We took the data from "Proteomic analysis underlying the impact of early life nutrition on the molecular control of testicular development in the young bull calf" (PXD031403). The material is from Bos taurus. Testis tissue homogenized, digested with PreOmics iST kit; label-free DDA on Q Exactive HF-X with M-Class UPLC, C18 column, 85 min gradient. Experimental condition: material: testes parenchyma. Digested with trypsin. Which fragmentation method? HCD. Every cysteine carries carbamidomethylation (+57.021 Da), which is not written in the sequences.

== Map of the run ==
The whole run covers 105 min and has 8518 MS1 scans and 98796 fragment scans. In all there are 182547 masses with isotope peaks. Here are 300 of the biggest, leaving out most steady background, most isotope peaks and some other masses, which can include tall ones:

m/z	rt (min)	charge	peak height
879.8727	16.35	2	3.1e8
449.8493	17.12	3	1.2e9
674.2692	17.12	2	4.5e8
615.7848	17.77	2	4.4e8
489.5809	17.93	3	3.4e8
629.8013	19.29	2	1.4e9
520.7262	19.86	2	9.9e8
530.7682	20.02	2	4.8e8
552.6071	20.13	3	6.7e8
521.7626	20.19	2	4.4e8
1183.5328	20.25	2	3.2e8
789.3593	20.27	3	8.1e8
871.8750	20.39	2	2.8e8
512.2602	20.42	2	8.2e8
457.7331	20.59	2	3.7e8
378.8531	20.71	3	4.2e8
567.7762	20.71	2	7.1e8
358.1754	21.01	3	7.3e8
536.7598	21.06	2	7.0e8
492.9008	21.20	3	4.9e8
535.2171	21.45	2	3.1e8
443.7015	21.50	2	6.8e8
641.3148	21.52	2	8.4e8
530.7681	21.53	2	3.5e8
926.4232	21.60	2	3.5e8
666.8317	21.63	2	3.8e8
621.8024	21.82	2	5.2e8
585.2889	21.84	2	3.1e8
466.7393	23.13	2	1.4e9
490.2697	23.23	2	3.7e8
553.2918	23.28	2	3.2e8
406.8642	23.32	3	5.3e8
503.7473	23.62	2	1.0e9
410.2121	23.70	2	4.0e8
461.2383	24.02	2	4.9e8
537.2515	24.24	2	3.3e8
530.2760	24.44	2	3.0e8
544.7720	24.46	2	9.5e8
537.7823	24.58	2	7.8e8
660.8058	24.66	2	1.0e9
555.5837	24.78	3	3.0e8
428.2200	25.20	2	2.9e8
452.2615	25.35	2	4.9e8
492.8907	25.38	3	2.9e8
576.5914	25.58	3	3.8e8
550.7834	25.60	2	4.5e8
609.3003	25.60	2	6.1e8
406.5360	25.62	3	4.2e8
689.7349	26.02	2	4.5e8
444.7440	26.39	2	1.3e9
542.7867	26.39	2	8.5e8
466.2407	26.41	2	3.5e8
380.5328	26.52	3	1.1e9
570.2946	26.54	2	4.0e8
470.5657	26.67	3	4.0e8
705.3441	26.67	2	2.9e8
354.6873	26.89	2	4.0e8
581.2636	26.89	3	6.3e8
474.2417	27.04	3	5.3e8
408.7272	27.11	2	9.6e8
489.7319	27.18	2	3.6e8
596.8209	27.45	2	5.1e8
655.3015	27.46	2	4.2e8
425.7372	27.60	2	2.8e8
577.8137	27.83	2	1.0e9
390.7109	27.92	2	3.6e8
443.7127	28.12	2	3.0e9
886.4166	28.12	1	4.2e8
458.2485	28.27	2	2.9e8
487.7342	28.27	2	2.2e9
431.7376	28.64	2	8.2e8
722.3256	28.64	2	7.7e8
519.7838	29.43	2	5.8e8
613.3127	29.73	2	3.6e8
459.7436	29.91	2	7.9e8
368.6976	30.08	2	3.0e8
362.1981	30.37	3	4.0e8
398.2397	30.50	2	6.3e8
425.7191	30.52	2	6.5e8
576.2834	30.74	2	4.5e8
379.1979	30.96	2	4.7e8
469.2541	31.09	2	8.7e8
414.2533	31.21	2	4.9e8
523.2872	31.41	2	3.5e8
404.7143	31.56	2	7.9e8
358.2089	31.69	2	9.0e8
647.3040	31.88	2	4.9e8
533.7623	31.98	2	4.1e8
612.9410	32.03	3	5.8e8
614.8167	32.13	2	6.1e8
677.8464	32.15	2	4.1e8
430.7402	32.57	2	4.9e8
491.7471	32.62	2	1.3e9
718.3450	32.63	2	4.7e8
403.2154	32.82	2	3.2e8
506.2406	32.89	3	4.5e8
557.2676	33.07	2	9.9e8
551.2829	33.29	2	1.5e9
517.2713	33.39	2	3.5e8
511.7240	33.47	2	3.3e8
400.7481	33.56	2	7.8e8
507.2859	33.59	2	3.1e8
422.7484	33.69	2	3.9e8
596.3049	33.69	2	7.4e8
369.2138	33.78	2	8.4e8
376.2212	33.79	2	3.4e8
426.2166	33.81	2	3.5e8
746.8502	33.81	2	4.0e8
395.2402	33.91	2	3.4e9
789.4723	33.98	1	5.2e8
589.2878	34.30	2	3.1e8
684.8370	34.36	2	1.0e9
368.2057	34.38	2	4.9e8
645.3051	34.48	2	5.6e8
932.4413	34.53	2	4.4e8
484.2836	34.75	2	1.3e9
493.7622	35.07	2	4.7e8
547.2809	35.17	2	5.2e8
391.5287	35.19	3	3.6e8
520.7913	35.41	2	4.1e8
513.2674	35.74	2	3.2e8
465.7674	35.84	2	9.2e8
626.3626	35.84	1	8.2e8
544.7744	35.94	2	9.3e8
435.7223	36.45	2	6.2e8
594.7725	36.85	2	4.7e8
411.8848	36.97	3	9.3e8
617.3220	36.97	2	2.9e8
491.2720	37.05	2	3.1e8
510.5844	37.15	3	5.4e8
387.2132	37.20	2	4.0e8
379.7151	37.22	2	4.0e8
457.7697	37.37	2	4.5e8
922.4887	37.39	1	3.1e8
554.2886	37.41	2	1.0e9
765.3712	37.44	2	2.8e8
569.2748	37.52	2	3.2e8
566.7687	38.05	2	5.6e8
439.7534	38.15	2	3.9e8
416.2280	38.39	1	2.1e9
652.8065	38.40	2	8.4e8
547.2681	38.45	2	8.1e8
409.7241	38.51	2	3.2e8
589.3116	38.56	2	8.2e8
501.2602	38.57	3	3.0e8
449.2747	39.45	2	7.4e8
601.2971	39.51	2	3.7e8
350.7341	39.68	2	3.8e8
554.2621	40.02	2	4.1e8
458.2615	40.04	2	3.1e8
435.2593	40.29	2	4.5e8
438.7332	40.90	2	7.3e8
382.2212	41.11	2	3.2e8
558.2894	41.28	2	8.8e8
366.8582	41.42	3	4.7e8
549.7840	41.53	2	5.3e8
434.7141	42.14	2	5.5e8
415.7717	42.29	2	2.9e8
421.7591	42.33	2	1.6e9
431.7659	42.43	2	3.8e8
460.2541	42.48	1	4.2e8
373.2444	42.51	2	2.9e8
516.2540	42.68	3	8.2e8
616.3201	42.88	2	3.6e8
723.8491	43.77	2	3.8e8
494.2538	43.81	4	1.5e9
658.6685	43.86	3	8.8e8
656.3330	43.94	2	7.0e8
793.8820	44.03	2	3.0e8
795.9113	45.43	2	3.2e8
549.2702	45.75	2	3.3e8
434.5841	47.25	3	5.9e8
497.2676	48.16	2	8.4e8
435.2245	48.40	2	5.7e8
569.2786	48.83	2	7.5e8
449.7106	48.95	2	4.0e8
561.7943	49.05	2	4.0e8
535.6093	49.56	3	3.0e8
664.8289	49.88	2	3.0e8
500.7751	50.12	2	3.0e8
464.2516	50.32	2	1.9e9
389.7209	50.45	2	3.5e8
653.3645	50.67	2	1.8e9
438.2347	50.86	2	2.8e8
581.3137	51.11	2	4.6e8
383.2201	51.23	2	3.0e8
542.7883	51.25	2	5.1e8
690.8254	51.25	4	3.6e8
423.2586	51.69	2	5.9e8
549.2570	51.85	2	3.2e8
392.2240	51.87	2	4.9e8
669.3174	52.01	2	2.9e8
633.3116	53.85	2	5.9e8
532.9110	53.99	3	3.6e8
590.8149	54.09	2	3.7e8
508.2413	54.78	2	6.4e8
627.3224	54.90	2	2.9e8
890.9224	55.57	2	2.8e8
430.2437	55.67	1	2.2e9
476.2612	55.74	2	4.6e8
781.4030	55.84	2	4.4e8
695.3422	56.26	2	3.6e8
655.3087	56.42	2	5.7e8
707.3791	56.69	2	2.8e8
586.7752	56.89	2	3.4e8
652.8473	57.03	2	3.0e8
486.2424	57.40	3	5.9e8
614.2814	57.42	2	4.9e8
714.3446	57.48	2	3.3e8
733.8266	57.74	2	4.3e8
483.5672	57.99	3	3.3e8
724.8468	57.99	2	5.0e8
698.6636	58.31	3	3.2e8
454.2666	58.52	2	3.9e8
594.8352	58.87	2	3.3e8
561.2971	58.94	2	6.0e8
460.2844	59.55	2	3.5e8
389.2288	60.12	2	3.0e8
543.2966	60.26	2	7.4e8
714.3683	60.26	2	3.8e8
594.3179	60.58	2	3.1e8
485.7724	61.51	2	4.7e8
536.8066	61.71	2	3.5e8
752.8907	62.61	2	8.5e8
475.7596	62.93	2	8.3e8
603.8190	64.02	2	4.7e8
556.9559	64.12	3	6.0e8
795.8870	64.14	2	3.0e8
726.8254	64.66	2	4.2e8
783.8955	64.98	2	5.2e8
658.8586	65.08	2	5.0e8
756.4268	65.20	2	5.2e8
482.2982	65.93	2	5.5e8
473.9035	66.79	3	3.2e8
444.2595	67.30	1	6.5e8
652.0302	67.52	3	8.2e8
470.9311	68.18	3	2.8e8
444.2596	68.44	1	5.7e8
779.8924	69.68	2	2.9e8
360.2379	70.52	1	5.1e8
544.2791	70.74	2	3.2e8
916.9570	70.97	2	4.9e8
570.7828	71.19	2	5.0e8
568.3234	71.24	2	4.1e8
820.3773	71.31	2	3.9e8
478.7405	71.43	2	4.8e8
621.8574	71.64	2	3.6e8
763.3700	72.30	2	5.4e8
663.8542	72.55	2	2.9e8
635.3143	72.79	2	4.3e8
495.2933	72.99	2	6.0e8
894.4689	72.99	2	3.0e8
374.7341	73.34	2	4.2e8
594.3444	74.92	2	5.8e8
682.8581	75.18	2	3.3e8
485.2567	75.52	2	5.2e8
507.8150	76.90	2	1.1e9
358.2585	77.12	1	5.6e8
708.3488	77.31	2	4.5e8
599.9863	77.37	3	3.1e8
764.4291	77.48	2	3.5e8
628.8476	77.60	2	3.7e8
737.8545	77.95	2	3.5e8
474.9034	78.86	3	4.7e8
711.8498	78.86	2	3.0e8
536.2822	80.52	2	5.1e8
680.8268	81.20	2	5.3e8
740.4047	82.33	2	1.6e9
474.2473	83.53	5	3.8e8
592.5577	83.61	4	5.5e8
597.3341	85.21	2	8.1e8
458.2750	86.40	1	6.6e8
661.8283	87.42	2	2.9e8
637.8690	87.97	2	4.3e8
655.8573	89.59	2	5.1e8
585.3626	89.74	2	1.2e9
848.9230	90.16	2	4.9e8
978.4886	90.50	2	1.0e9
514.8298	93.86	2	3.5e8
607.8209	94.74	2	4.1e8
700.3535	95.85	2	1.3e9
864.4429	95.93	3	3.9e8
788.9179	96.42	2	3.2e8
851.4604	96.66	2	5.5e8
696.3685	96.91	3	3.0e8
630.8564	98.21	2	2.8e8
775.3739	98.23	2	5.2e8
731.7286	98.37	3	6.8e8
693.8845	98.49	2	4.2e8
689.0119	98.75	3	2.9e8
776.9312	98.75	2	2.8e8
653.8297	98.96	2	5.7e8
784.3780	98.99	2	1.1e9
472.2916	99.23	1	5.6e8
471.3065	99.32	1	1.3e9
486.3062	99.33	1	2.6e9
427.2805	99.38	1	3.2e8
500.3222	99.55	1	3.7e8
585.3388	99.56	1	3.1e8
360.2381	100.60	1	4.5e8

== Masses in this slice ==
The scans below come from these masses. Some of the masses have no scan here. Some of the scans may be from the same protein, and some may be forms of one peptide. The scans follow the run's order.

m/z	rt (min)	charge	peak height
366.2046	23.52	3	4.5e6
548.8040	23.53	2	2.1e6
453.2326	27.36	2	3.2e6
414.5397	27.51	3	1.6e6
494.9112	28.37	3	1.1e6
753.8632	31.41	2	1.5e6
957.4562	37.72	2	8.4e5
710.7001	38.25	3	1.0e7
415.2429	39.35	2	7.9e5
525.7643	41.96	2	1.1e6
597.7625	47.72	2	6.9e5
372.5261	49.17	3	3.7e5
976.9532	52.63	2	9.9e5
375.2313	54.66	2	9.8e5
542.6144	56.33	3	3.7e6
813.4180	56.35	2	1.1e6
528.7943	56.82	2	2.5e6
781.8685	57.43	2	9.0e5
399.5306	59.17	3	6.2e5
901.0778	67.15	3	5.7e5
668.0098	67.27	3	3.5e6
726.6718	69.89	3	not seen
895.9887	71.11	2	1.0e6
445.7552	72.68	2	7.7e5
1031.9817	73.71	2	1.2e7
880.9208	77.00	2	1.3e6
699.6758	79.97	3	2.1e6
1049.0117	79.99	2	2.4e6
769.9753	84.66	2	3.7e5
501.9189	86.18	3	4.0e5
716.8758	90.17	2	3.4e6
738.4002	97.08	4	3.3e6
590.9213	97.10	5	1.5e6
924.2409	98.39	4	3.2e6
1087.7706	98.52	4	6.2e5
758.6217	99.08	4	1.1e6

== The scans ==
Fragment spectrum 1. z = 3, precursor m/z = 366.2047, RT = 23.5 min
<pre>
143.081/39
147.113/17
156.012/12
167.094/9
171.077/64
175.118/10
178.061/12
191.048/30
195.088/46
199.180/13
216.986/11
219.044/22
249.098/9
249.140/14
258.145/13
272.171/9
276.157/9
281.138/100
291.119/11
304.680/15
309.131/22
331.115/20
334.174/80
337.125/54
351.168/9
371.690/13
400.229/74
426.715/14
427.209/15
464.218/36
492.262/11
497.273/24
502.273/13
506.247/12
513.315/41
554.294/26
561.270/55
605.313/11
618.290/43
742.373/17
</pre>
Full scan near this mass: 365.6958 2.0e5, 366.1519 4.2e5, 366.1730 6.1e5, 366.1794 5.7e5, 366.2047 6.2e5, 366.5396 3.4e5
Proposed peptides:
- LLQHVTEEK (0.90)
Protein: Ribonuclease H2 subunit B (RNASEH2B, Q3ZBI3)
Annotated peaks: 147.113 -> y1 | 199.180 -> a2 | 258.145 -> y2-H2O | 276.157 -> y2 | 371.690 -> y6²⁺ | 426.715 -> y7-H2O²⁺ | 427.209 -> y7-NH3²⁺ | 492.262 -> y8²⁺ | 506.247 -> y4 | 605.313 -> y5 | 742.373 -> y6

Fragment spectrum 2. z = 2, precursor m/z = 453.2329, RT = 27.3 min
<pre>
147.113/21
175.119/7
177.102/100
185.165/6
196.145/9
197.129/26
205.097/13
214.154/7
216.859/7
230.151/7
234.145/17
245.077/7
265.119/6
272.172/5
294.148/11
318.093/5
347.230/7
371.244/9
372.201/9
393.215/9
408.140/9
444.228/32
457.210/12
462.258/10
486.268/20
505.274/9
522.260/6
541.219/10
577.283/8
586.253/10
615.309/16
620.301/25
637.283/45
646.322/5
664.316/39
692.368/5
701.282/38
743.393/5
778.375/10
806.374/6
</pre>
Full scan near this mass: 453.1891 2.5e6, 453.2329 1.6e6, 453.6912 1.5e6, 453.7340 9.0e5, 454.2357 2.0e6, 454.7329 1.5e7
Proposed peptides:
- QLSDDLSK (0.99)
Protein: Ribonuclease H2 subunit B (RNASEH2B, Q3ZBI3)
Annotated peaks: 147.113 -> y1 | 214.154 -> a2 | 234.145 -> y2 | 318.093 -> internal SDD | 347.230 -> y3 | 444.228 -> precursor-H2O²⁺ | 462.258 -> y4 | 577.283 -> y5 | 664.316 -> y6

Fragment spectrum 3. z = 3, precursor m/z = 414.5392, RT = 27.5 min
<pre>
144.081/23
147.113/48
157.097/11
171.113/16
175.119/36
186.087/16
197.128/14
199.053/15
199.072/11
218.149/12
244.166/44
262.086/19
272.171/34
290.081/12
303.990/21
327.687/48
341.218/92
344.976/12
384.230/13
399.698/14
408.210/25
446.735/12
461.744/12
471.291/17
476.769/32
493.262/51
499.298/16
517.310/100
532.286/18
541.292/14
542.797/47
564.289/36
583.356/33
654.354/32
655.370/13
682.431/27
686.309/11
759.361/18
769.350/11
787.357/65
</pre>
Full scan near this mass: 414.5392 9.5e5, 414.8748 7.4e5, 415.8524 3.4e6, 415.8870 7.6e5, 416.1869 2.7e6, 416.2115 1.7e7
Proposed peptides:
- CEANLHGATLR (0.99)
Protein: Fibrillin 3 (FBN3, F1MZD0)
Annotated peaks: 175.119 -> y1 | 262.086 -> a2 | 290.081 -> b2 | 327.687 -> y6²⁺ | 384.230 -> y7²⁺ | 476.769 -> y9²⁺ | 499.298 -> y5-H2O | 517.310 -> y5 | 532.286 -> y10-H2O²⁺ | 541.292 -> y10²⁺

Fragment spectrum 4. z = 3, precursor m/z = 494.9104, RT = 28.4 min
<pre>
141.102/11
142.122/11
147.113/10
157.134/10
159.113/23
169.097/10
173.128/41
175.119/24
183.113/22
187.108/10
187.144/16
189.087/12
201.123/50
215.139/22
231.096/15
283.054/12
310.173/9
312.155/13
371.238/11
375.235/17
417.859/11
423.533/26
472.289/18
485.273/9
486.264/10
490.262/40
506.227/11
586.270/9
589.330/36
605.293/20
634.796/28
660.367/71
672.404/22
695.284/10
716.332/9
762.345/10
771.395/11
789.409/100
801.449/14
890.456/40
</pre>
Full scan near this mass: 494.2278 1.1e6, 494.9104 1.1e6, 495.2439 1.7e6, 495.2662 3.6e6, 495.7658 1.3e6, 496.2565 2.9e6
Proposed peptides:
- LTPAEEESNSLHR (0.90)
Protein: Metaxin (MTX3, A0AAA9RVH2)
Annotated peaks: 175.119 -> y1 | 187.144 -> a2 | 215.139 -> b2 | 423.533 -> y11³⁺ | 586.270 -> y10²⁺ | 634.796 -> y11²⁺
Probable second peptide in the scan: VTEAVDVTR (2+), giving 201.123 -> b2 | 375.235 -> y3 | 490.262 -> y4 | 589.330 -> y5 | 660.367 -> y6 | 789.409 -> y7 | 890.456 -> y8

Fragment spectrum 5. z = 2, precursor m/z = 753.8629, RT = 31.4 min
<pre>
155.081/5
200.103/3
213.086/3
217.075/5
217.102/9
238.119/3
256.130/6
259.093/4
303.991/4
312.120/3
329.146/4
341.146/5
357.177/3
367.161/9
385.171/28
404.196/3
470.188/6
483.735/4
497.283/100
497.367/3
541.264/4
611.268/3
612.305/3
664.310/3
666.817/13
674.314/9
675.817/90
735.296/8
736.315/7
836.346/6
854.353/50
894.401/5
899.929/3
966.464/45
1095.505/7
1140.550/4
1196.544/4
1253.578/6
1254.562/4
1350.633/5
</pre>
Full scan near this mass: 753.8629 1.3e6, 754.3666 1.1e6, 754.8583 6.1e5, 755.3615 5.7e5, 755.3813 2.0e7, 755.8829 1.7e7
Proposed peptides:
- GVPGTEPEQDPGPRA (0.99)
Protein: Biogenesis of lysosome-related organelles complex 1 subunit 3 (BLOC1S3, A5PJP1)
Annotated peaks: 155.081 -> internal PG | 213.086 -> internal DP | 238.119 -> internal PGT-H2O | 256.130 -> internal PGT | 341.146 -> internal QDP | 367.161 -> internal DPGP | 385.171 -> internal PGTE | 470.188 -> internal PEQD | 483.735 -> y9²⁺ | 497.283 -> y5 | 541.264 -> b6 | 611.268 -> internal PGTEPE | 612.305 -> y6 | 666.817 -> y13-H2O²⁺ | 675.817 -> y13²⁺ | 966.464 -> y9 | 1095.505 -> y10 | 1196.544 -> y11 | 1253.578 -> y12 | 1350.633 -> y13

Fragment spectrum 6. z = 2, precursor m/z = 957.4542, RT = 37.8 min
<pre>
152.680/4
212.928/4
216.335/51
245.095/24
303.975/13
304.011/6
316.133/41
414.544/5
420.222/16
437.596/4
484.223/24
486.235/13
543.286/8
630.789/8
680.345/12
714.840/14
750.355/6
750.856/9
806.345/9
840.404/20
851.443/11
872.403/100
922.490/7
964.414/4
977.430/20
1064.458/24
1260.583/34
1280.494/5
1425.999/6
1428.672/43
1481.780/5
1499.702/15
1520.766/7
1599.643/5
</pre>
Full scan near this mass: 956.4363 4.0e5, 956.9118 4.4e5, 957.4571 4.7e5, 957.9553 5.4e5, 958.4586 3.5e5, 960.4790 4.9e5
Proposed peptides:
- AVPM(ox)APAPVSPGSSNDSSAR (0.90)
Protein: Microtubule-associated protein 1S (MAP1S, A6QQ70)
Annotated peaks: 245.095 -> internal PM(ox) | 316.133 -> internal PM(ox)A | 420.222 -> y4 | 484.223 -> internal PM(ox)APA | 486.235 -> b5 | 630.789 -> y13²⁺ | 714.840 -> y15²⁺ | 750.355 -> y16²⁺ | 750.856 -> y16²⁺ iso1 | 840.404 -> y18-CH4SO²⁺ | 872.403 -> y18²⁺ | 977.430 -> y10 | 1064.458 -> y11 | 1260.583 -> y13 | 1428.672 -> y15 | 1499.702 -> y16

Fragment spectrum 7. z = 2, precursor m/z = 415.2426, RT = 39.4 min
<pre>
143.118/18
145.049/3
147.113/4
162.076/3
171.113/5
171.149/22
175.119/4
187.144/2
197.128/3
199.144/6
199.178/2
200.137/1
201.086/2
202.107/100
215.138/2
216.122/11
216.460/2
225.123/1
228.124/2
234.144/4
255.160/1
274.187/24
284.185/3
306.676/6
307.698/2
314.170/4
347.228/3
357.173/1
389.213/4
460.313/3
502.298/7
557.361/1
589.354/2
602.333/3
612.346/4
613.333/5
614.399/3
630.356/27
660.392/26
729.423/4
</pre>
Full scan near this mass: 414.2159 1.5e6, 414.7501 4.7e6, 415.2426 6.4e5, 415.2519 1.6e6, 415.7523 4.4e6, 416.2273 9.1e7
Proposed peptides:
- GGASPLSLK (0.90)
Protein: DNA polymerase alpha subunit B (POLA2, Q58D13)
Annotated peaks: 147.113 -> y1 | 347.228 -> y3 | 460.313 -> y4 | 557.361 -> y5
Probable second peptide in the scan: VVQLDVR (2+), giving 175.119 -> y1 | 199.144 -> b2 | 274.187 -> y2 | 389.213 -> y3 | 502.298 -> y4 | 630.356 -> y5 | 729.423 -> y6

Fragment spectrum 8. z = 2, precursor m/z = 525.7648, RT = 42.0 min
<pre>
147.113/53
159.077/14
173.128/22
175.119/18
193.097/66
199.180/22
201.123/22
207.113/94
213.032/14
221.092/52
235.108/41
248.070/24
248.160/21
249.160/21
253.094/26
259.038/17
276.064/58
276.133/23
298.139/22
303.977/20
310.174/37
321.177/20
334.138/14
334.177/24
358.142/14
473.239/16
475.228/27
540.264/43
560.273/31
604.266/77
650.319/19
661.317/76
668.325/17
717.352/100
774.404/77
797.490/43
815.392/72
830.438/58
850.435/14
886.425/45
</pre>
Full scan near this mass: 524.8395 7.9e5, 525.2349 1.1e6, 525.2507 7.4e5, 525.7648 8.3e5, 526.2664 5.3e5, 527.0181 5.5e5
Proposed peptides:
- GYLLEENGR (0.99)
Protein: Fibrillin 3 (FBN3, F1MZD0)
Annotated peaks: 175.119 -> y1 | 193.097 -> a2 | 221.092 -> b2 | 334.177 -> b3 | 475.228 -> y4 | 604.266 -> y5 | 717.352 -> y6 | 830.438 -> y7

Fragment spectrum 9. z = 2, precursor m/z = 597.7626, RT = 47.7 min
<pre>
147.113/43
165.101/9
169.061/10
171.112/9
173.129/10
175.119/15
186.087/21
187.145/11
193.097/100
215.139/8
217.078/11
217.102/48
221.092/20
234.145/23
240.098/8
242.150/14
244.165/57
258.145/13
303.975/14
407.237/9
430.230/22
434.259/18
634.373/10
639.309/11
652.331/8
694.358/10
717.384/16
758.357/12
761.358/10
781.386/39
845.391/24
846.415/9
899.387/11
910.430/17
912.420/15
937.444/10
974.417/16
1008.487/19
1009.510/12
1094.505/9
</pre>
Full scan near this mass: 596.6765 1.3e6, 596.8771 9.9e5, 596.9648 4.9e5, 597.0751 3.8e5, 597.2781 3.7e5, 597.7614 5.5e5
Proposed peptides:
- GYESGFM(ox)LM(ox)K (0.99)
Protein: Fibrillin 3 (FBN3, F1MZD0)
Annotated peaks: 147.113 -> y1 | 193.097 -> a2 | 221.092 -> b2 | 407.237 -> y3 | 694.358 -> y6-CH4SO | 758.357 -> y6 | 845.391 -> y7 | 910.430 -> y8-CH4SO

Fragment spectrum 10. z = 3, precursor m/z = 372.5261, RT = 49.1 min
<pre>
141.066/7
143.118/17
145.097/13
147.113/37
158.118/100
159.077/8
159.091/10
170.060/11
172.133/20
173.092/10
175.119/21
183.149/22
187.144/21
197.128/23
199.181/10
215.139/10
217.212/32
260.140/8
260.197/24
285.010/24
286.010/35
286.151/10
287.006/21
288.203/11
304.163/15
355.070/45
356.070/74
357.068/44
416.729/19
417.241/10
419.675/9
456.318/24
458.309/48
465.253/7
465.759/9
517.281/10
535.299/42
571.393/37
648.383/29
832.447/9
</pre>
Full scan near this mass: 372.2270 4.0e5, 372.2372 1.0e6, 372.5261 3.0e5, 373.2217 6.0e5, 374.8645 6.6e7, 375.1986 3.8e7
Proposed peptides:
- GEPPFYHLR (0.90)
Protein: Metaxin (MTX3, A0AAA9RVH2)
Annotated peaks: 159.077 -> a2 | 175.119 -> y1 | 286.151 -> y4-NH3²⁺ | 288.203 -> y2 | 416.729 -> y6²⁺ | 465.253 -> y7²⁺ | 465.759 -> y7²⁺ iso1 | 832.447 -> y6

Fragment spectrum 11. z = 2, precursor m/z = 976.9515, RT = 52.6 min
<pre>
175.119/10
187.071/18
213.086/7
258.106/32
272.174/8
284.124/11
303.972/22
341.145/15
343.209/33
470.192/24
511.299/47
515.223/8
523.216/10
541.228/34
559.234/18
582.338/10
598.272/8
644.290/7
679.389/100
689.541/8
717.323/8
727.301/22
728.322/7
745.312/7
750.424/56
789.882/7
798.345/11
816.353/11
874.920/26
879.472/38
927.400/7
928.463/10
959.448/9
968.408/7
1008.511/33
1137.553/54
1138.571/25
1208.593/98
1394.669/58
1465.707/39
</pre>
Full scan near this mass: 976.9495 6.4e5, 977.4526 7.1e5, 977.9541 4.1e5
Proposed peptides:
- ETAGEAWAEEEAPAPAPAR (0.99)
Protein: Biogenesis of lysosome-related organelles complex 1 subunit 3 (BLOC1S3, A5PJP1)
Annotated peaks: 175.119 -> y1 | 187.071 -> internal GE | 213.086 -> b2-H2O | 258.106 -> internal AGE | 284.124 -> b3-H2O | 341.145 -> b4-H2O | 343.209 -> y3 | 470.192 -> b5-H2O | 511.299 -> y5 | 541.228 -> b6-H2O | 559.234 -> b6 | 582.338 -> y6 | 679.389 -> y7 | 717.323 -> a7 | 727.301 -> b7-H2O | 745.312 -> b7 | 750.424 -> y8 | 798.345 -> b8-H2O | 816.353 -> b8 | 879.472 -> y9 | 1008.511 -> y10 | 1137.553 -> y11 | 1208.593 -> y12 | 1394.669 -> y13 | 1465.707 -> y14

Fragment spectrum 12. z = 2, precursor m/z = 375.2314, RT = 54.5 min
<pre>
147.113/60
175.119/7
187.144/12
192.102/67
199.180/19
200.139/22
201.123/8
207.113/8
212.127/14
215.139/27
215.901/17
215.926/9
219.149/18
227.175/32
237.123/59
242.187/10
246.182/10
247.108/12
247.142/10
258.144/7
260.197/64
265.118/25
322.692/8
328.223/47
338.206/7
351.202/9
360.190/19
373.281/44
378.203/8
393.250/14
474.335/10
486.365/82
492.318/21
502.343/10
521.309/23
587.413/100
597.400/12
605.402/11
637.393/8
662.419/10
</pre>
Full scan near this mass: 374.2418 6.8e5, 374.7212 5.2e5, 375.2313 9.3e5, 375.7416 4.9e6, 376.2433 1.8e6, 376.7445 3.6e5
Proposed peptides:
- SGLVFVK (0.90)
Protein: Ribonuclease H2 subunit B (RNASEH2B, Q3ZBI3)
Annotated peaks: 147.113 -> y1 | 246.182 -> y2 | 258.144 -> b3 | 393.250 -> y3 | 492.318 -> y4 | 605.402 -> y5 | 662.419 -> y6

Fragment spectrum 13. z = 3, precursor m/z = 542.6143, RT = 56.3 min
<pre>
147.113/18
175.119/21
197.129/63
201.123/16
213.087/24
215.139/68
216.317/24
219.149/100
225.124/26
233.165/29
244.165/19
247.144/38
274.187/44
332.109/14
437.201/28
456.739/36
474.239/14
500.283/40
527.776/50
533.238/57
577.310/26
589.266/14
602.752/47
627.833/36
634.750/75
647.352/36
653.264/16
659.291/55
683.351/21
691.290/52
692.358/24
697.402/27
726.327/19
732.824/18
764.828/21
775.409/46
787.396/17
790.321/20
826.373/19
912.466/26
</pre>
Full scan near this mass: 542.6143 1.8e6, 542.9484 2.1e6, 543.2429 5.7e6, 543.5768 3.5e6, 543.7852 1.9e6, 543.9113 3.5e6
Proposed peptides:
- ELETVAAHQFPEVR (0.99)
Protein: BOS complex subunit NCLN (NCLN, A0AAA9TFI9)
Annotated peaks: 175.119 -> y1 | 215.139 -> a2 | 225.124 -> b2-H2O | 274.187 -> y2 | 456.739 -> y7²⁺ | 500.283 -> y4 | 527.776 -> y9²⁺ | 577.310 -> y10²⁺ | 627.833 -> y11²⁺ | 647.352 -> y5 | 683.351 -> y12-H2O²⁺ | 692.358 -> y12²⁺ | 775.409 -> y6 | 912.466 -> y7

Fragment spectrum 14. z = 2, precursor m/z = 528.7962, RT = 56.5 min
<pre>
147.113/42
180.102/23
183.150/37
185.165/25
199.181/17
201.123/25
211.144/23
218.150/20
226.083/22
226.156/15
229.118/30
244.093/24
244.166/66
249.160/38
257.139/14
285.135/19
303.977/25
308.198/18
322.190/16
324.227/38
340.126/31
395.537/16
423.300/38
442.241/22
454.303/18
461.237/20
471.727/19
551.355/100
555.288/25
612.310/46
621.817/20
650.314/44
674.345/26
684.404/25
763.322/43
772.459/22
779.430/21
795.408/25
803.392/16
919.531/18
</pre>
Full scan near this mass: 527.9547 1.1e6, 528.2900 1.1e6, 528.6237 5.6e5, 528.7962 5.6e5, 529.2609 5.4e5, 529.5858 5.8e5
Proposed peptides:
- HFLQVLGDK (0.90)
Protein: Microtubule-associated protein 1S (MAP1S, A6QQ70)
Annotated peaks: 147.113 -> y1 | 257.139 -> a2 | 285.135 -> b2 | 772.459 -> y7 | 919.531 -> y8

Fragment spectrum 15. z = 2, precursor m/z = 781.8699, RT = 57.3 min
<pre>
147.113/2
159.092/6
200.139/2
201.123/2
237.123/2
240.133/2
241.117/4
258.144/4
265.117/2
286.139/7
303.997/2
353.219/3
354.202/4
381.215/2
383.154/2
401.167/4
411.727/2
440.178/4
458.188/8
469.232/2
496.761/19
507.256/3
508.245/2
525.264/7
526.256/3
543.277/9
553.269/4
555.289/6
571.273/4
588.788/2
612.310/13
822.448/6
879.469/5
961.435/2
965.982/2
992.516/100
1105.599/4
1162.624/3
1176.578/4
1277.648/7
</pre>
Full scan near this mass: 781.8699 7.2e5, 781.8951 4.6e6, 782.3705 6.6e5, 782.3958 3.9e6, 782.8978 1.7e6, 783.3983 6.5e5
Proposed peptides:
- NLGM(ox)AVEAWNEQGK (0.60)
Protein: Acetoacetyl-CoA synthetase (AACS, A0A3Q1MCE5), if the peptide is right
Annotated peaks: 147.113 -> y1 | 159.092 -> W immonium | 200.139 -> a2 | 961.435 -> y8

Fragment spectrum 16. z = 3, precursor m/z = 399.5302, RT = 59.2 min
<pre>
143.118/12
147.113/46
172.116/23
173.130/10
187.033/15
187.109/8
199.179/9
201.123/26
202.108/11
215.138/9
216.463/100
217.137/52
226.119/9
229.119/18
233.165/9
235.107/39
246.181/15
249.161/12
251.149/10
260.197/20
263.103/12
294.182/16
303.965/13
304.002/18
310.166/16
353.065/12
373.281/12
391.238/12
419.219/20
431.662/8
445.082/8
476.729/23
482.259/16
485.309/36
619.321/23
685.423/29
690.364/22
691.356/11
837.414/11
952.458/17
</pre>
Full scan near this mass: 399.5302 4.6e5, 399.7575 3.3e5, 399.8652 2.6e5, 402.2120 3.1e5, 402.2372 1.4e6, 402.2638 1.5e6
Proposed peptides:
- MIDFAHSTFK (0.99)
Protein: Kinase (IP6K1, Q0II95)
Annotated peaks: 147.113 -> y1 | 217.137 -> a2 | 294.182 -> y2 | 310.166 -> y5²⁺ | 419.219 -> y7²⁺ | 476.729 -> y8²⁺ | 482.259 -> y4 | 619.321 -> y5 | 690.364 -> y6 | 837.414 -> y7 | 952.458 -> y8

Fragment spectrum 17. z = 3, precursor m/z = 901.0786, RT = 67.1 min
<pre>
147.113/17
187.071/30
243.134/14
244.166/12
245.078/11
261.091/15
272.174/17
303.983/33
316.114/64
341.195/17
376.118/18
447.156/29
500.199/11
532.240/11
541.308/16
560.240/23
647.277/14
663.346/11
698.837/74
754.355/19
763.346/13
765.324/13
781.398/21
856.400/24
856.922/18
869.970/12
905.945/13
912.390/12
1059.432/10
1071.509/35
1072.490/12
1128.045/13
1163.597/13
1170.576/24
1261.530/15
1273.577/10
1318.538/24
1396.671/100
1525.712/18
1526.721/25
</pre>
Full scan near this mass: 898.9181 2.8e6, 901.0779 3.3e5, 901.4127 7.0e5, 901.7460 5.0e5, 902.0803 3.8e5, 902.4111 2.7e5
Proposed peptides:
- ADEMLSEDVSVEPEGDQSLESLHGK (0.99)
Protein: non-specific serine/threonine protein kinase (WNK1, E1BN63)
Annotated peaks: 147.113 -> y1 | 187.071 -> b2 | 243.134 -> internal LE | 245.078 -> internal DE | 261.091 -> internal EM | 316.114 -> b3 | 341.195 -> y3 | 376.118 -> internal DEM | 447.156 -> b4 | 532.240 -> a5 | 541.308 -> y5 | 560.240 -> b5 | 647.277 -> b6 | 698.837 -> y13²⁺ | 754.355 -> y14-H2O²⁺ | 856.400 -> y16²⁺ | 905.945 -> y17²⁺ | 1059.432 -> b10-H2O | 1071.509 -> y20²⁺ | 1128.045 -> y21²⁺ | 1170.576 -> y11 | 1396.671 -> y13 | 1525.712 -> y14 | 1526.721 -> y14 iso1

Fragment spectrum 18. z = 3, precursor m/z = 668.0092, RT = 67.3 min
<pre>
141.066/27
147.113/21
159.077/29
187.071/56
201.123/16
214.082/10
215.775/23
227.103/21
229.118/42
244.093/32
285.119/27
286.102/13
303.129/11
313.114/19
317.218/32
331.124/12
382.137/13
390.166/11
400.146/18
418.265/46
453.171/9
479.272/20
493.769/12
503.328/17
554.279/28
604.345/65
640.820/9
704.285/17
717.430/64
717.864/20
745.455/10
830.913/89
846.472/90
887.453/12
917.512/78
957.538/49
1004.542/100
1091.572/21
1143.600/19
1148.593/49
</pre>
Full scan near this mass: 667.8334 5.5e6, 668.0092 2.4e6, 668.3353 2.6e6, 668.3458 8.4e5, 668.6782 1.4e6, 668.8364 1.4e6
Proposed peptides:
- IDLPEYQGEPDEISIRK (0.99)
Protein: Inosine triphosphate pyrophosphatase (ITPA, Q2KIC5)
Annotated peaks: 147.113 -> y1 | 201.123 -> a2 | 229.118 -> b2 | 390.166 -> internal PEY | 479.272 -> y8²⁺ | 503.328 -> y4 | 554.279 -> y14³⁺ | 704.285 -> internal PEYQGE | 717.864 -> y12²⁺ | 745.455 -> y6 | 830.913 -> y14²⁺ | 887.453 -> y15²⁺ | 957.538 -> y8 | 1143.600 -> y10
Probable second peptide in the scan: ADGSSAELWTGLK (2+), giving 187.071 -> b2 | 244.093 -> b3 | 317.218 -> y3 | 331.124 -> b4 | 418.265 -> y4 | 604.345 -> y5 | 717.430 -> y6 | 846.472 -> y7 | 917.512 -> y8 | 1004.542 -> y9 | 1091.572 -> y10 | 1148.593 -> y11

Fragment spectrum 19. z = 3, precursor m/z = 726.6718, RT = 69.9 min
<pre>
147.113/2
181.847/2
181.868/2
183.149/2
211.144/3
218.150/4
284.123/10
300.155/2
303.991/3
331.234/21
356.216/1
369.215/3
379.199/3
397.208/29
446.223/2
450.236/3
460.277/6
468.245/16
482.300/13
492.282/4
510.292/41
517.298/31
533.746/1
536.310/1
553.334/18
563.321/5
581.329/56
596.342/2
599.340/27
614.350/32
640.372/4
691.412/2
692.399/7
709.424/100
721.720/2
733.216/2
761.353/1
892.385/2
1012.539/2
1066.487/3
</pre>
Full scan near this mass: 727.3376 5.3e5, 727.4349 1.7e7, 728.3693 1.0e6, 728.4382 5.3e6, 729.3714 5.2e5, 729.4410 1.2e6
Proposed peptides:
- AGREEILECQVMWEPDSK isolated at M+1 (0.60)
Protein: Acetoacetyl-CoA synthetase (AACS, A0A3Q1MCE5), if the peptide is right
Annotated peaks: 147.113 -> y1 | 446.223 -> y4 | 761.353 -> y6 | 892.385 -> y7

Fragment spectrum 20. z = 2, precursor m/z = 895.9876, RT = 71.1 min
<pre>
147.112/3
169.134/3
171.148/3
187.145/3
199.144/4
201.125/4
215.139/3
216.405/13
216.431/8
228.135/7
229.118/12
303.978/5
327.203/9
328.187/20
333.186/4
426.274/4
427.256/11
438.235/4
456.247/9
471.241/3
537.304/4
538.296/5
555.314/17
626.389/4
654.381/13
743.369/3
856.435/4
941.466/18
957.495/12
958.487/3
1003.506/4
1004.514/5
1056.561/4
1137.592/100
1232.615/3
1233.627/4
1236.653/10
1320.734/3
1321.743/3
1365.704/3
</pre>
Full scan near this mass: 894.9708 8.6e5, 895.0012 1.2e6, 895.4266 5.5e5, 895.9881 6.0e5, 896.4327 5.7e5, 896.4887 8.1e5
Proposed peptides:
- VEVVQVPVPTPTPDSAR (0.99)
Protein: tRNA (guanine(27)-N(2))-dimethyltransferase (TRMT1L, A5D7S3)
Annotated peaks: 171.148 -> internal VV-CO | 199.144 -> internal VV | 201.125 -> a2 | 228.135 -> internal VQ | 229.118 -> b2 | 327.203 -> internal VVQ | 328.187 -> b3 | 333.186 -> y3 | 426.274 -> internal VVQV | 427.256 -> b4 | 456.247 -> internal EVVQ | 471.241 -> y9²⁺ | 537.304 -> b5-H2O | 555.314 -> b5 | 626.389 -> a6 | 654.381 -> b6 | 743.369 -> y7 | 941.466 -> y9 | 1137.592 -> y11 | 1236.653 -> y12

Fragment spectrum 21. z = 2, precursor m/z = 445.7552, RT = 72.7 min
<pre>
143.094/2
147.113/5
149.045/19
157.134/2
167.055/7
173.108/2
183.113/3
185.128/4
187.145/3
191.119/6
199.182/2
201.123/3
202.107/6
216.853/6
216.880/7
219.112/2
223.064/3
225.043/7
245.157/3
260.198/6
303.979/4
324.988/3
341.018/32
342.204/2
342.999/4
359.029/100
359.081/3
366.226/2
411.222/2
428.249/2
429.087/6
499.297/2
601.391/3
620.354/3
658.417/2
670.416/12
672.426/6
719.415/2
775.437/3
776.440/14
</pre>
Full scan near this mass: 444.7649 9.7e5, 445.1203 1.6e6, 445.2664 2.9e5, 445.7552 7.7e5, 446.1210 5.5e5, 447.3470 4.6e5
Proposed peptides:
- MTGLDLLK (0.90)
Protein: Small ribosomal subunit protein mS22 (MRPS22, P82649)
Annotated peaks: 147.113 -> y1 | 260.198 -> y2 | 601.391 -> y5 | 658.417 -> y6

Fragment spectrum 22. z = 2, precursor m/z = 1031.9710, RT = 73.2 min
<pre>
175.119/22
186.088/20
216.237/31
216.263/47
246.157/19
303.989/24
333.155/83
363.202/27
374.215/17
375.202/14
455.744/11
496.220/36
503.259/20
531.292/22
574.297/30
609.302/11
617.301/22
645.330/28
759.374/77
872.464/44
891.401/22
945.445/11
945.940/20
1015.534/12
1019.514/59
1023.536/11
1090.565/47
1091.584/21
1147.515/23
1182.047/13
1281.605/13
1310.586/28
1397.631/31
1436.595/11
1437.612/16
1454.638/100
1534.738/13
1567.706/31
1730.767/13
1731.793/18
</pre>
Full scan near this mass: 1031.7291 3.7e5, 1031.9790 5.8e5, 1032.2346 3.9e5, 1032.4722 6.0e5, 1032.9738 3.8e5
Proposed peptides:
- NAFYIGSYQQCIN(deam)EAQR (0.65)
- NAFYIGSYQ(deam)QCINEAQR (0.10)
- NAFYIGSYQQ(deam)CINEAQR (0.10)
Protein: Coatomer subunit epsilon (COPE, Q28104)
Annotated peaks (best match): 175.119 -> y1 | 186.088 -> b2 | 333.155 -> b3 | 374.215 -> y3 | 496.220 -> b4 | 503.259 -> y4 | 609.302 -> b5 | 891.401 -> y7 | 1147.515 -> y9 | 1310.586 -> y10 | 1437.612 -> y12-NH3 | 1454.638 -> y12 | 1567.706 -> y13 | 1730.767 -> y14

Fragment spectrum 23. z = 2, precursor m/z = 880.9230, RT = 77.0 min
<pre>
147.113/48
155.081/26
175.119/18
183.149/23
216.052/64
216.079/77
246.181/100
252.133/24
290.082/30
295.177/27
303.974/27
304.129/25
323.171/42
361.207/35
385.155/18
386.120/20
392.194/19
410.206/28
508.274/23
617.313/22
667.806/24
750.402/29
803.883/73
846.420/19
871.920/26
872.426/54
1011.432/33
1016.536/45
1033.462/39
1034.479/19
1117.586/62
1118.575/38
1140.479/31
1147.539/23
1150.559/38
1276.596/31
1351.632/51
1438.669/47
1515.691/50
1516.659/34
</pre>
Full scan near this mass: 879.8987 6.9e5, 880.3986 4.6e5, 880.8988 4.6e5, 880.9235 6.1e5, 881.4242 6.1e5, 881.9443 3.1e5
Proposed peptides:
- PGPASGGSGEVDELFDVK (0.99)
Protein: Coatomer subunit epsilon (COPE, Q28104)
Annotated peaks: 147.113 -> y1 | 155.081 -> b2 | 246.181 -> y2 | 252.133 -> b3 | 295.177 -> a4 | 323.171 -> b4 | 361.207 -> y3 | 392.194 -> b5-H2O | 410.206 -> b5 | 508.274 -> y4 | 667.806 -> y13-NH3²⁺ | 750.402 -> y6 | 803.883 -> y16²⁺ | 871.920 -> precursor-H2O²⁺ | 1011.432 -> b12 | 1140.479 -> b13 | 1150.559 -> y10 | 1276.596 -> y12-H2O | 1351.632 -> y13 | 1438.669 -> y14

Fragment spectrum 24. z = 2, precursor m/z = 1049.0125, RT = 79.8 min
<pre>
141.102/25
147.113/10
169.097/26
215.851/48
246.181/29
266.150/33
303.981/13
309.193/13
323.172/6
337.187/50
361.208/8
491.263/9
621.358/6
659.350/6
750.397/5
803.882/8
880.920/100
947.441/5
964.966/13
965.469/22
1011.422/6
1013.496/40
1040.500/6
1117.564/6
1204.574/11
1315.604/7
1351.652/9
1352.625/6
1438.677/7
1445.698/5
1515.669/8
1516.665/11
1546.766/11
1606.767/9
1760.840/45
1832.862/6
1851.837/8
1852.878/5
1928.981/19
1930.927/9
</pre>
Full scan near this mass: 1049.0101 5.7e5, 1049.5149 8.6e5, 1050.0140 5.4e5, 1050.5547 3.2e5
Against scan 23, the neutral mass is about 336.18 Da heavier. Recurring here: that scan's y1, y2, y3, y6, y13, y14 and y16²⁺. Shifted by that mass: that scan's b2 to 491.263 (b6 here), b4 to 659.350 (b8 here).
Proposed peptides:
- APPAPGPASGGSGEVDELFDVK (0.99)
Protein: Coatomer subunit epsilon (COPE, Q28104)
Annotated peaks: 141.102 -> a2 | 147.113 -> y1 | 169.097 -> b2 | 246.181 -> y2 | 266.150 -> b3 | 309.193 -> a4 | 323.172 -> internal PAPG | 337.187 -> b4 | 361.208 -> y3 | 491.263 -> b6 | 621.358 -> y5 | 659.350 -> b8 | 750.397 -> y6 | 803.882 -> y16²⁺ | 880.920 -> y18²⁺ | 947.441 -> b12 | 964.966 -> y20²⁺ | 965.469 -> y20²⁺ iso1 | 1013.496 -> y21²⁺ | 1040.500 -> precursor-NH3²⁺ | 1351.652 -> y13 | 1438.677 -> y14 | 1606.767 -> y16 | 1760.840 -> y18 | 1851.837 -> b20

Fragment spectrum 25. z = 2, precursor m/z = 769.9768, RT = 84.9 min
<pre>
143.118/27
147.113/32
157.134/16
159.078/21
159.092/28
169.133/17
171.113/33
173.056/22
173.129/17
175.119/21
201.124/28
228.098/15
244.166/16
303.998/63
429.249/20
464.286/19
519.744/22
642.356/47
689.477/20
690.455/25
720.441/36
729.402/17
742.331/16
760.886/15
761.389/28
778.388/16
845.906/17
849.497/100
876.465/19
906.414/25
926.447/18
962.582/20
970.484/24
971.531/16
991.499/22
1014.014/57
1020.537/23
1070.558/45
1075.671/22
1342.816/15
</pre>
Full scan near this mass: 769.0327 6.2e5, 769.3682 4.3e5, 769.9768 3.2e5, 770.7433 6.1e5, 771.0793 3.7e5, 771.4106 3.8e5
Proposed peptides:
- VPPAVIIPPAAPLAGR (0.90)
Protein: non-specific serine/threonine protein kinase (WNK1, E1BN63)
Annotated peaks: 169.133 -> a2 | 175.119 -> y1 | 464.286 -> b5 | 690.455 -> b7 | 720.441 -> y15²⁺ | 849.497 -> y9 | 962.582 -> y10 | 1075.671 -> y11 | 1342.816 -> y14

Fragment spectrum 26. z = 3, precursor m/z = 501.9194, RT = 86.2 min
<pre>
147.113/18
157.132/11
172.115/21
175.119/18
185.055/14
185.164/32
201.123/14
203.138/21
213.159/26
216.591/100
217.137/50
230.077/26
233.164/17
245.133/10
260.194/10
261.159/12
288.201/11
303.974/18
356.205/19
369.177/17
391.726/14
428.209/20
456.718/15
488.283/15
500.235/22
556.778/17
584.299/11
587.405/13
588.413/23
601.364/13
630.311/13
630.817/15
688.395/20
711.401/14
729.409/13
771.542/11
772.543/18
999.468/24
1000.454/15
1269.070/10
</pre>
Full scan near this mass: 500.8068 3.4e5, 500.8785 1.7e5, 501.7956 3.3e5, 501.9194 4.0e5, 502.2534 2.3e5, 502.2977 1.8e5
Proposed peptides:
- MLFLSGHEDWIR (0.99)
Protein: Elongator complex protein 2 (ELP2, E1BEP7)
Annotated peaks: 175.119 -> y1 | 217.137 -> a2 | 245.133 -> b2 | 288.201 -> y2 | 428.209 -> y6²⁺ | 456.718 -> y7²⁺ | 500.235 -> y8²⁺ | 556.778 -> y9²⁺ | 630.311 -> y10²⁺ | 630.817 -> y10²⁺ iso1 | 999.468 -> y8

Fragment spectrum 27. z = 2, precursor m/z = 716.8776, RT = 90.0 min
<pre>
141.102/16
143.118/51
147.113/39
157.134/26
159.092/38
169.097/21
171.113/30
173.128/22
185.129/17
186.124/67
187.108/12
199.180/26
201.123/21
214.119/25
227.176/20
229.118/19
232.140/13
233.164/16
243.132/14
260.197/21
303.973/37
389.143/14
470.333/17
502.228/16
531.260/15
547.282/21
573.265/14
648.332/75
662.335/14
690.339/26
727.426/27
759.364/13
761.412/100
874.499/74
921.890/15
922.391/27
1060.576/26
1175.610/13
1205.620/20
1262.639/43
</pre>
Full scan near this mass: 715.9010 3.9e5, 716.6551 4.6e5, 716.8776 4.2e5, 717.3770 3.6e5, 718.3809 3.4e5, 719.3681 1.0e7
Proposed peptides:
- AVSDWLITSVEGR (0.99)
Protein: BOS complex subunit NCLN (NCLN, A0AAA9TFI9)
Annotated peaks: 143.118 -> a2 | 159.092 -> W immonium | 169.097 -> internal VS-H2O | 171.113 -> b2 | 187.108 -> internal VS | 199.180 -> internal LI-CO | 201.123 -> internal VE-CO | 227.176 -> internal LI | 229.118 -> internal VE | 232.140 -> y2 | 389.143 -> internal SDW | 502.228 -> internal SDWL | 547.282 -> y5 | 648.332 -> y6 | 761.412 -> y7 | 874.499 -> y8 | 1060.576 -> y9 | 1175.610 -> y10 | 1262.639 -> y11

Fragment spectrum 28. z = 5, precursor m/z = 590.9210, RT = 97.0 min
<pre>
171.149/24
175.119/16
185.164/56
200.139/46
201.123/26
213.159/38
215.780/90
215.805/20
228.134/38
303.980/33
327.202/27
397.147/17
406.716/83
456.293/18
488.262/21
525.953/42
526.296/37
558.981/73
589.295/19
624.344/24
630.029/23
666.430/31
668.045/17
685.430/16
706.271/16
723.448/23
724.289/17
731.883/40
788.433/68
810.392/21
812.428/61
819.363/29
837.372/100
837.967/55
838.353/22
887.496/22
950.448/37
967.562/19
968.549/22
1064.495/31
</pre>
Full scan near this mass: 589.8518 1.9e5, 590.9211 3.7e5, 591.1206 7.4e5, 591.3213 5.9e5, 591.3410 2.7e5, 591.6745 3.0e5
Proposed peptides:
- DSGHPETLINLVVLSQHLGKPPEVTNR (0.99)
Protein: Coatomer subunit epsilon (COPE, Q28104)
Annotated peaks: 175.119 -> y1 | 185.164 -> internal LV-CO | 200.139 -> internal IN-CO | 201.123 -> internal LS | 213.159 -> internal LV | 228.134 -> internal IN | 327.202 -> internal NLV | 397.147 -> b4 | 406.716 -> y7²⁺ | 488.262 -> y13³⁺ | 525.953 -> y14³⁺ | 558.981 -> y15³⁺ | 589.295 -> b11²⁺ | 624.344 -> y11²⁺ | 706.271 -> b7-H2O | 724.289 -> b7 | 731.883 -> y13²⁺ | 812.428 -> y7 | 819.363 -> b8-H2O | 837.372 -> b8 | 837.967 -> y15²⁺ | 887.496 -> y16²⁺ | 950.448 -> b9 | 1064.495 -> b10

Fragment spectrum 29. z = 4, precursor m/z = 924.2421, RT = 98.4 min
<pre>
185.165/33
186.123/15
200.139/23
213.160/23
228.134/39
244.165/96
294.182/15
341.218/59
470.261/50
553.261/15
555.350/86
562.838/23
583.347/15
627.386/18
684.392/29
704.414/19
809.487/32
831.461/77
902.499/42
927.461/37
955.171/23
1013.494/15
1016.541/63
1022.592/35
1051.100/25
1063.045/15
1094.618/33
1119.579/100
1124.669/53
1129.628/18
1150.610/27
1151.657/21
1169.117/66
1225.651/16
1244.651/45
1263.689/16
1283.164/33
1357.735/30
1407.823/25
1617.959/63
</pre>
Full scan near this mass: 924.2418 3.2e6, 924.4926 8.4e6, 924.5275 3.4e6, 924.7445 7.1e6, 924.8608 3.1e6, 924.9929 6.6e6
Proposed peptides:
- LVQFQAPHLAGPHLGLESGNGGGVIDLNAFEPTLPK (0.90)
Protein: Oxaloacetate tautomerase FAHD2B, mitochondrial (FAHD2B, Q2KIB0) (or a close relative)
Annotated peaks: 185.165 -> a2 | 213.160 -> b2 | 244.165 -> y2 | 341.218 -> b3 | 555.350 -> y5 | 684.392 -> y6 | 831.461 -> y7 | 902.499 -> y8 | 955.171 -> b29³⁺ | 1016.541 -> y9 | 1119.579 -> b23²⁺ | 1129.628 -> y10 | 1169.117 -> b24²⁺ | 1225.651 -> b25²⁺ | 1244.651 -> y11 | 1283.164 -> b26²⁺ | 1357.735 -> y12
Probable second peptide in the scan: NLLEISGPETVPLPSVPSISLPSKPAK (3+), giving 228.134 -> b2 | 470.261 -> b4 | 583.347 -> b5 | 627.386 -> y6 | 1124.669 -> y11 | 1407.823 -> y14 | 1617.959 -> y16

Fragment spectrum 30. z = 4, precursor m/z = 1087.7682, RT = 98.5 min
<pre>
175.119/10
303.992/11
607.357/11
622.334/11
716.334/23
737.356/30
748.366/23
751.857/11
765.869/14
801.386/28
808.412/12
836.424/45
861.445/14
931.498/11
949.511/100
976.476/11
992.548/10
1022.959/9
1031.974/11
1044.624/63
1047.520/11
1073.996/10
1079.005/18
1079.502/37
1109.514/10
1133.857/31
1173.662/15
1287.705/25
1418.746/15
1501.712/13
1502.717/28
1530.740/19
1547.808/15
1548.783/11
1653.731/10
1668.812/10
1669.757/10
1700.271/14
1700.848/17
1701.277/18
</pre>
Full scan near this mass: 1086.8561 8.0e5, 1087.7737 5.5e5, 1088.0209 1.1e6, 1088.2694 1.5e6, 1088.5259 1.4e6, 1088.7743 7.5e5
Proposed peptides:
- HSNALVDVLPPEADSSIMMLTSDQKPDVM(ox)YADIGGMDIQK (0.25)
- HSNALVDVLPPEADSSIMM(ox)LTSDQKPDVMYADIGGMDIQK (0.15)
- HSNALVDVLPPEADSSIM(ox)MLTSDQKPDVMYADIGGMDIQK (0.15)
Protein: 26S proteasome regulatory subunit 6B (PSMC4, Q3T030), if the peptide is right
Annotated peaks (best match): 622.334 -> b6 | 737.356 -> b7 | 748.366 -> y7 | 836.424 -> b8 | 861.445 -> y8 | 931.498 -> b9-H2O | 949.511 -> b9 | 976.476 -> y9 | 1047.520 -> y10 | 1133.857 -> y31³⁺ | 1700.271 -> y31²⁺

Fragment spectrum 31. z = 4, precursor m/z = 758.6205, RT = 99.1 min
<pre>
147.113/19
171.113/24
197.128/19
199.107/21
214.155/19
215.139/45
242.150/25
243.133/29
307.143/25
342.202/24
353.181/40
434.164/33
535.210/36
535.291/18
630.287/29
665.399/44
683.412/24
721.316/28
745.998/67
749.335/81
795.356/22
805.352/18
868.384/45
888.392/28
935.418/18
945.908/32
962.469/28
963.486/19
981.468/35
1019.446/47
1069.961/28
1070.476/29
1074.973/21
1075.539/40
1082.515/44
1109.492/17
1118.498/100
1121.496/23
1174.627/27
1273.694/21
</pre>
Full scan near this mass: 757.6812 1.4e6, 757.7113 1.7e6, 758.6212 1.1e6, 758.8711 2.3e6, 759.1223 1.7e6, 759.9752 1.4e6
Proposed peptides:
- QLQVTLIPTFDSVAMHEWYEETHTR (0.90)
Protein: Microtubule-associated protein 1S (MAP1S, A6QQ70)
Annotated peaks: 171.113 -> internal VA | 197.128 -> internal TL-H2O | 199.107 -> internal PT | 214.155 -> a2 | 215.139 -> internal TL | 242.150 -> b2 | 353.181 -> b3-NH3 | 665.399 -> b6-H2O | 683.412 -> b6 | 745.998 -> y18³⁺ | 795.356 -> y12²⁺ | 888.392 -> y14²⁺ | 935.418 -> y7 | 945.908 -> y15²⁺ | 1019.446 -> y16²⁺ | 1069.961 -> y17²⁺ | 1109.492 -> y18-H2O²⁺ | 1118.498 -> y18²⁺ | 1121.496 -> y8
Probable second peptide in the scan: EIVVLETLEDIDK (2+), giving 147.113 -> y1 | 243.133 -> b2 | 342.202 -> b3 | 962.469 -> y8 | 1174.627 -> y10 | 1273.694 -> y11

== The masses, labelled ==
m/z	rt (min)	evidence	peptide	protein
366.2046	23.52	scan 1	LLQHVTEEK	RNASEH2B
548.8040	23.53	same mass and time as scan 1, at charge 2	LLQHVTEEK	RNASEH2B
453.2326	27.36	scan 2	QLSDDLSK	RNASEH2B
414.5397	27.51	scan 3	CEANLHGATLR	FBN3
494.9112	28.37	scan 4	LTPAEEESNSLHR	MTX3
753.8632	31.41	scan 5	GVPGTEPEQDPGPRA	BLOC1S3
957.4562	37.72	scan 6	AVPM(ox)APAPVSPGSSNDSSAR	MAP1S
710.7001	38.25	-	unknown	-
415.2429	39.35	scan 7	GGASPLSLK	POLA2
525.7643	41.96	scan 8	GYLLEENGR	FBN3
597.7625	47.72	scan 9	GYESGFM(ox)LM(ox)K	FBN3
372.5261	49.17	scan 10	GEPPFYHLR	MTX3
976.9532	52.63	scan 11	ETAGEAWAEEEAPAPAPAR	BLOC1S3
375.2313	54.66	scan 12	SGLVFVK	RNASEH2B
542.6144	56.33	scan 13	ELETVAAHQFPEVR	NCLN
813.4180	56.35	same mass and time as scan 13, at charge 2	ELETVAAHQFPEVR	NCLN
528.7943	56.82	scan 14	HFLQVLGDK	MAP1S
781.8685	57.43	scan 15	NLGM(ox)AVEAWNEQGK (uncertain)	AACS, if the peptide is right
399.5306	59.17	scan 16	MIDFAHSTFK	IP6K1
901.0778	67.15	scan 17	ADEMLSEDVSVEPEGDQSLESLHGK	WNK1
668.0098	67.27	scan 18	IDLPEYQGEPDEISIRK	ITPA
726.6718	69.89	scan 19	AGREEILECQVMWEPDSK isolated at M+1 (uncertain)	AACS, if the peptide is right
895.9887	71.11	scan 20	VEVVQVPVPTPTPDSAR	TRMT1L
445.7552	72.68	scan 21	MTGLDLLK	MRPS22
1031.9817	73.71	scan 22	NAFYIGSYQQCIN(deam)EAQR (site uncertain)	COPE
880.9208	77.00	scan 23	PGPASGGSGEVDELFDVK	COPE
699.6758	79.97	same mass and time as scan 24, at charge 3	APPAPGPASGGSGEVDELFDVK	COPE
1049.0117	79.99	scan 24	APPAPGPASGGSGEVDELFDVK	COPE
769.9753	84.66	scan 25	VPPAVIIPPAAPLAGR	WNK1
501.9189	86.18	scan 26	MLFLSGHEDWIR	ELP2
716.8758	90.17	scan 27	AVSDWLITSVEGR	NCLN
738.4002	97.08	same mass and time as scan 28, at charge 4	DSGHPETLINLVVLSQHLGKPPEVTNR	COPE
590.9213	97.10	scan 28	DSGHPETLINLVVLSQHLGKPPEVTNR	COPE
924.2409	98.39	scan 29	LVQFQAPHLAGPHLGLESGNGGGVIDLNAFEPTLPK	FAHD2B (or a close relative)
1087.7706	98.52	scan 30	HSNALVDVLPPEADSSIMMLTSDQKPDVM(ox)YADIGGMDIQK (only a guess)	PSMC4, if the peptide is right
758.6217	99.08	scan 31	QLQVTLIPTFDSVAMHEWYEETHTR	MAP1S

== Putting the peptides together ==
- Scans 1, 2 and 12: 3 peptides of Ribonuclease H2 subunit B (RNASEH2B, Q3ZBI3). These scans cover residues 33-39, 140-148 and 223-230 of its 309 residues.
- Scans 3, 8 and 9: 3 peptides of Fibrillin 3 (FBN3, F1MZD0). These scans cover residues 874-884, 1111-1120 and 2487-2495 of its 2859 residues.
- Scans 4 and 10: 2 peptides of Metaxin (MTX3, A0AAA9RVH2). These scans cover residues 155-163 and 297-309 of its 312 residues.
- Scans 5 and 11: 2 peptides of Biogenesis of lysosome-related organelles complex 1 subunit 3 (BLOC1S3, A5PJP1). These scans cover residues 86-104 and 186-200 of its 200 residues.
- Scans 6, 14 and 31: 3 peptides of Microtubule-associated protein 1S (MAP1S, A6QQ70). These scans cover residues 140-148, 756-775 and 1013-1037 of its 1066 residues.
- Scans 13 and 27: 2 peptides of BOS complex subunit NCLN (NCLN, A0AAA9TFI9). These scans cover residues 195-207 and 340-353 of its 635 residues.
- Scans 17 and 25: 2 peptides of non-specific serine/threonine protein kinase (WNK1, E1BN63). These scans cover residues 1200-1224 and 2106-2121 of its 2379 residues.
- Scans 22, 23, 24 and 28: 4 peptides of Coatomer subunit epsilon (COPE, Q28104). These scans cover residues 2-40 and 246-272 of its 308 residues.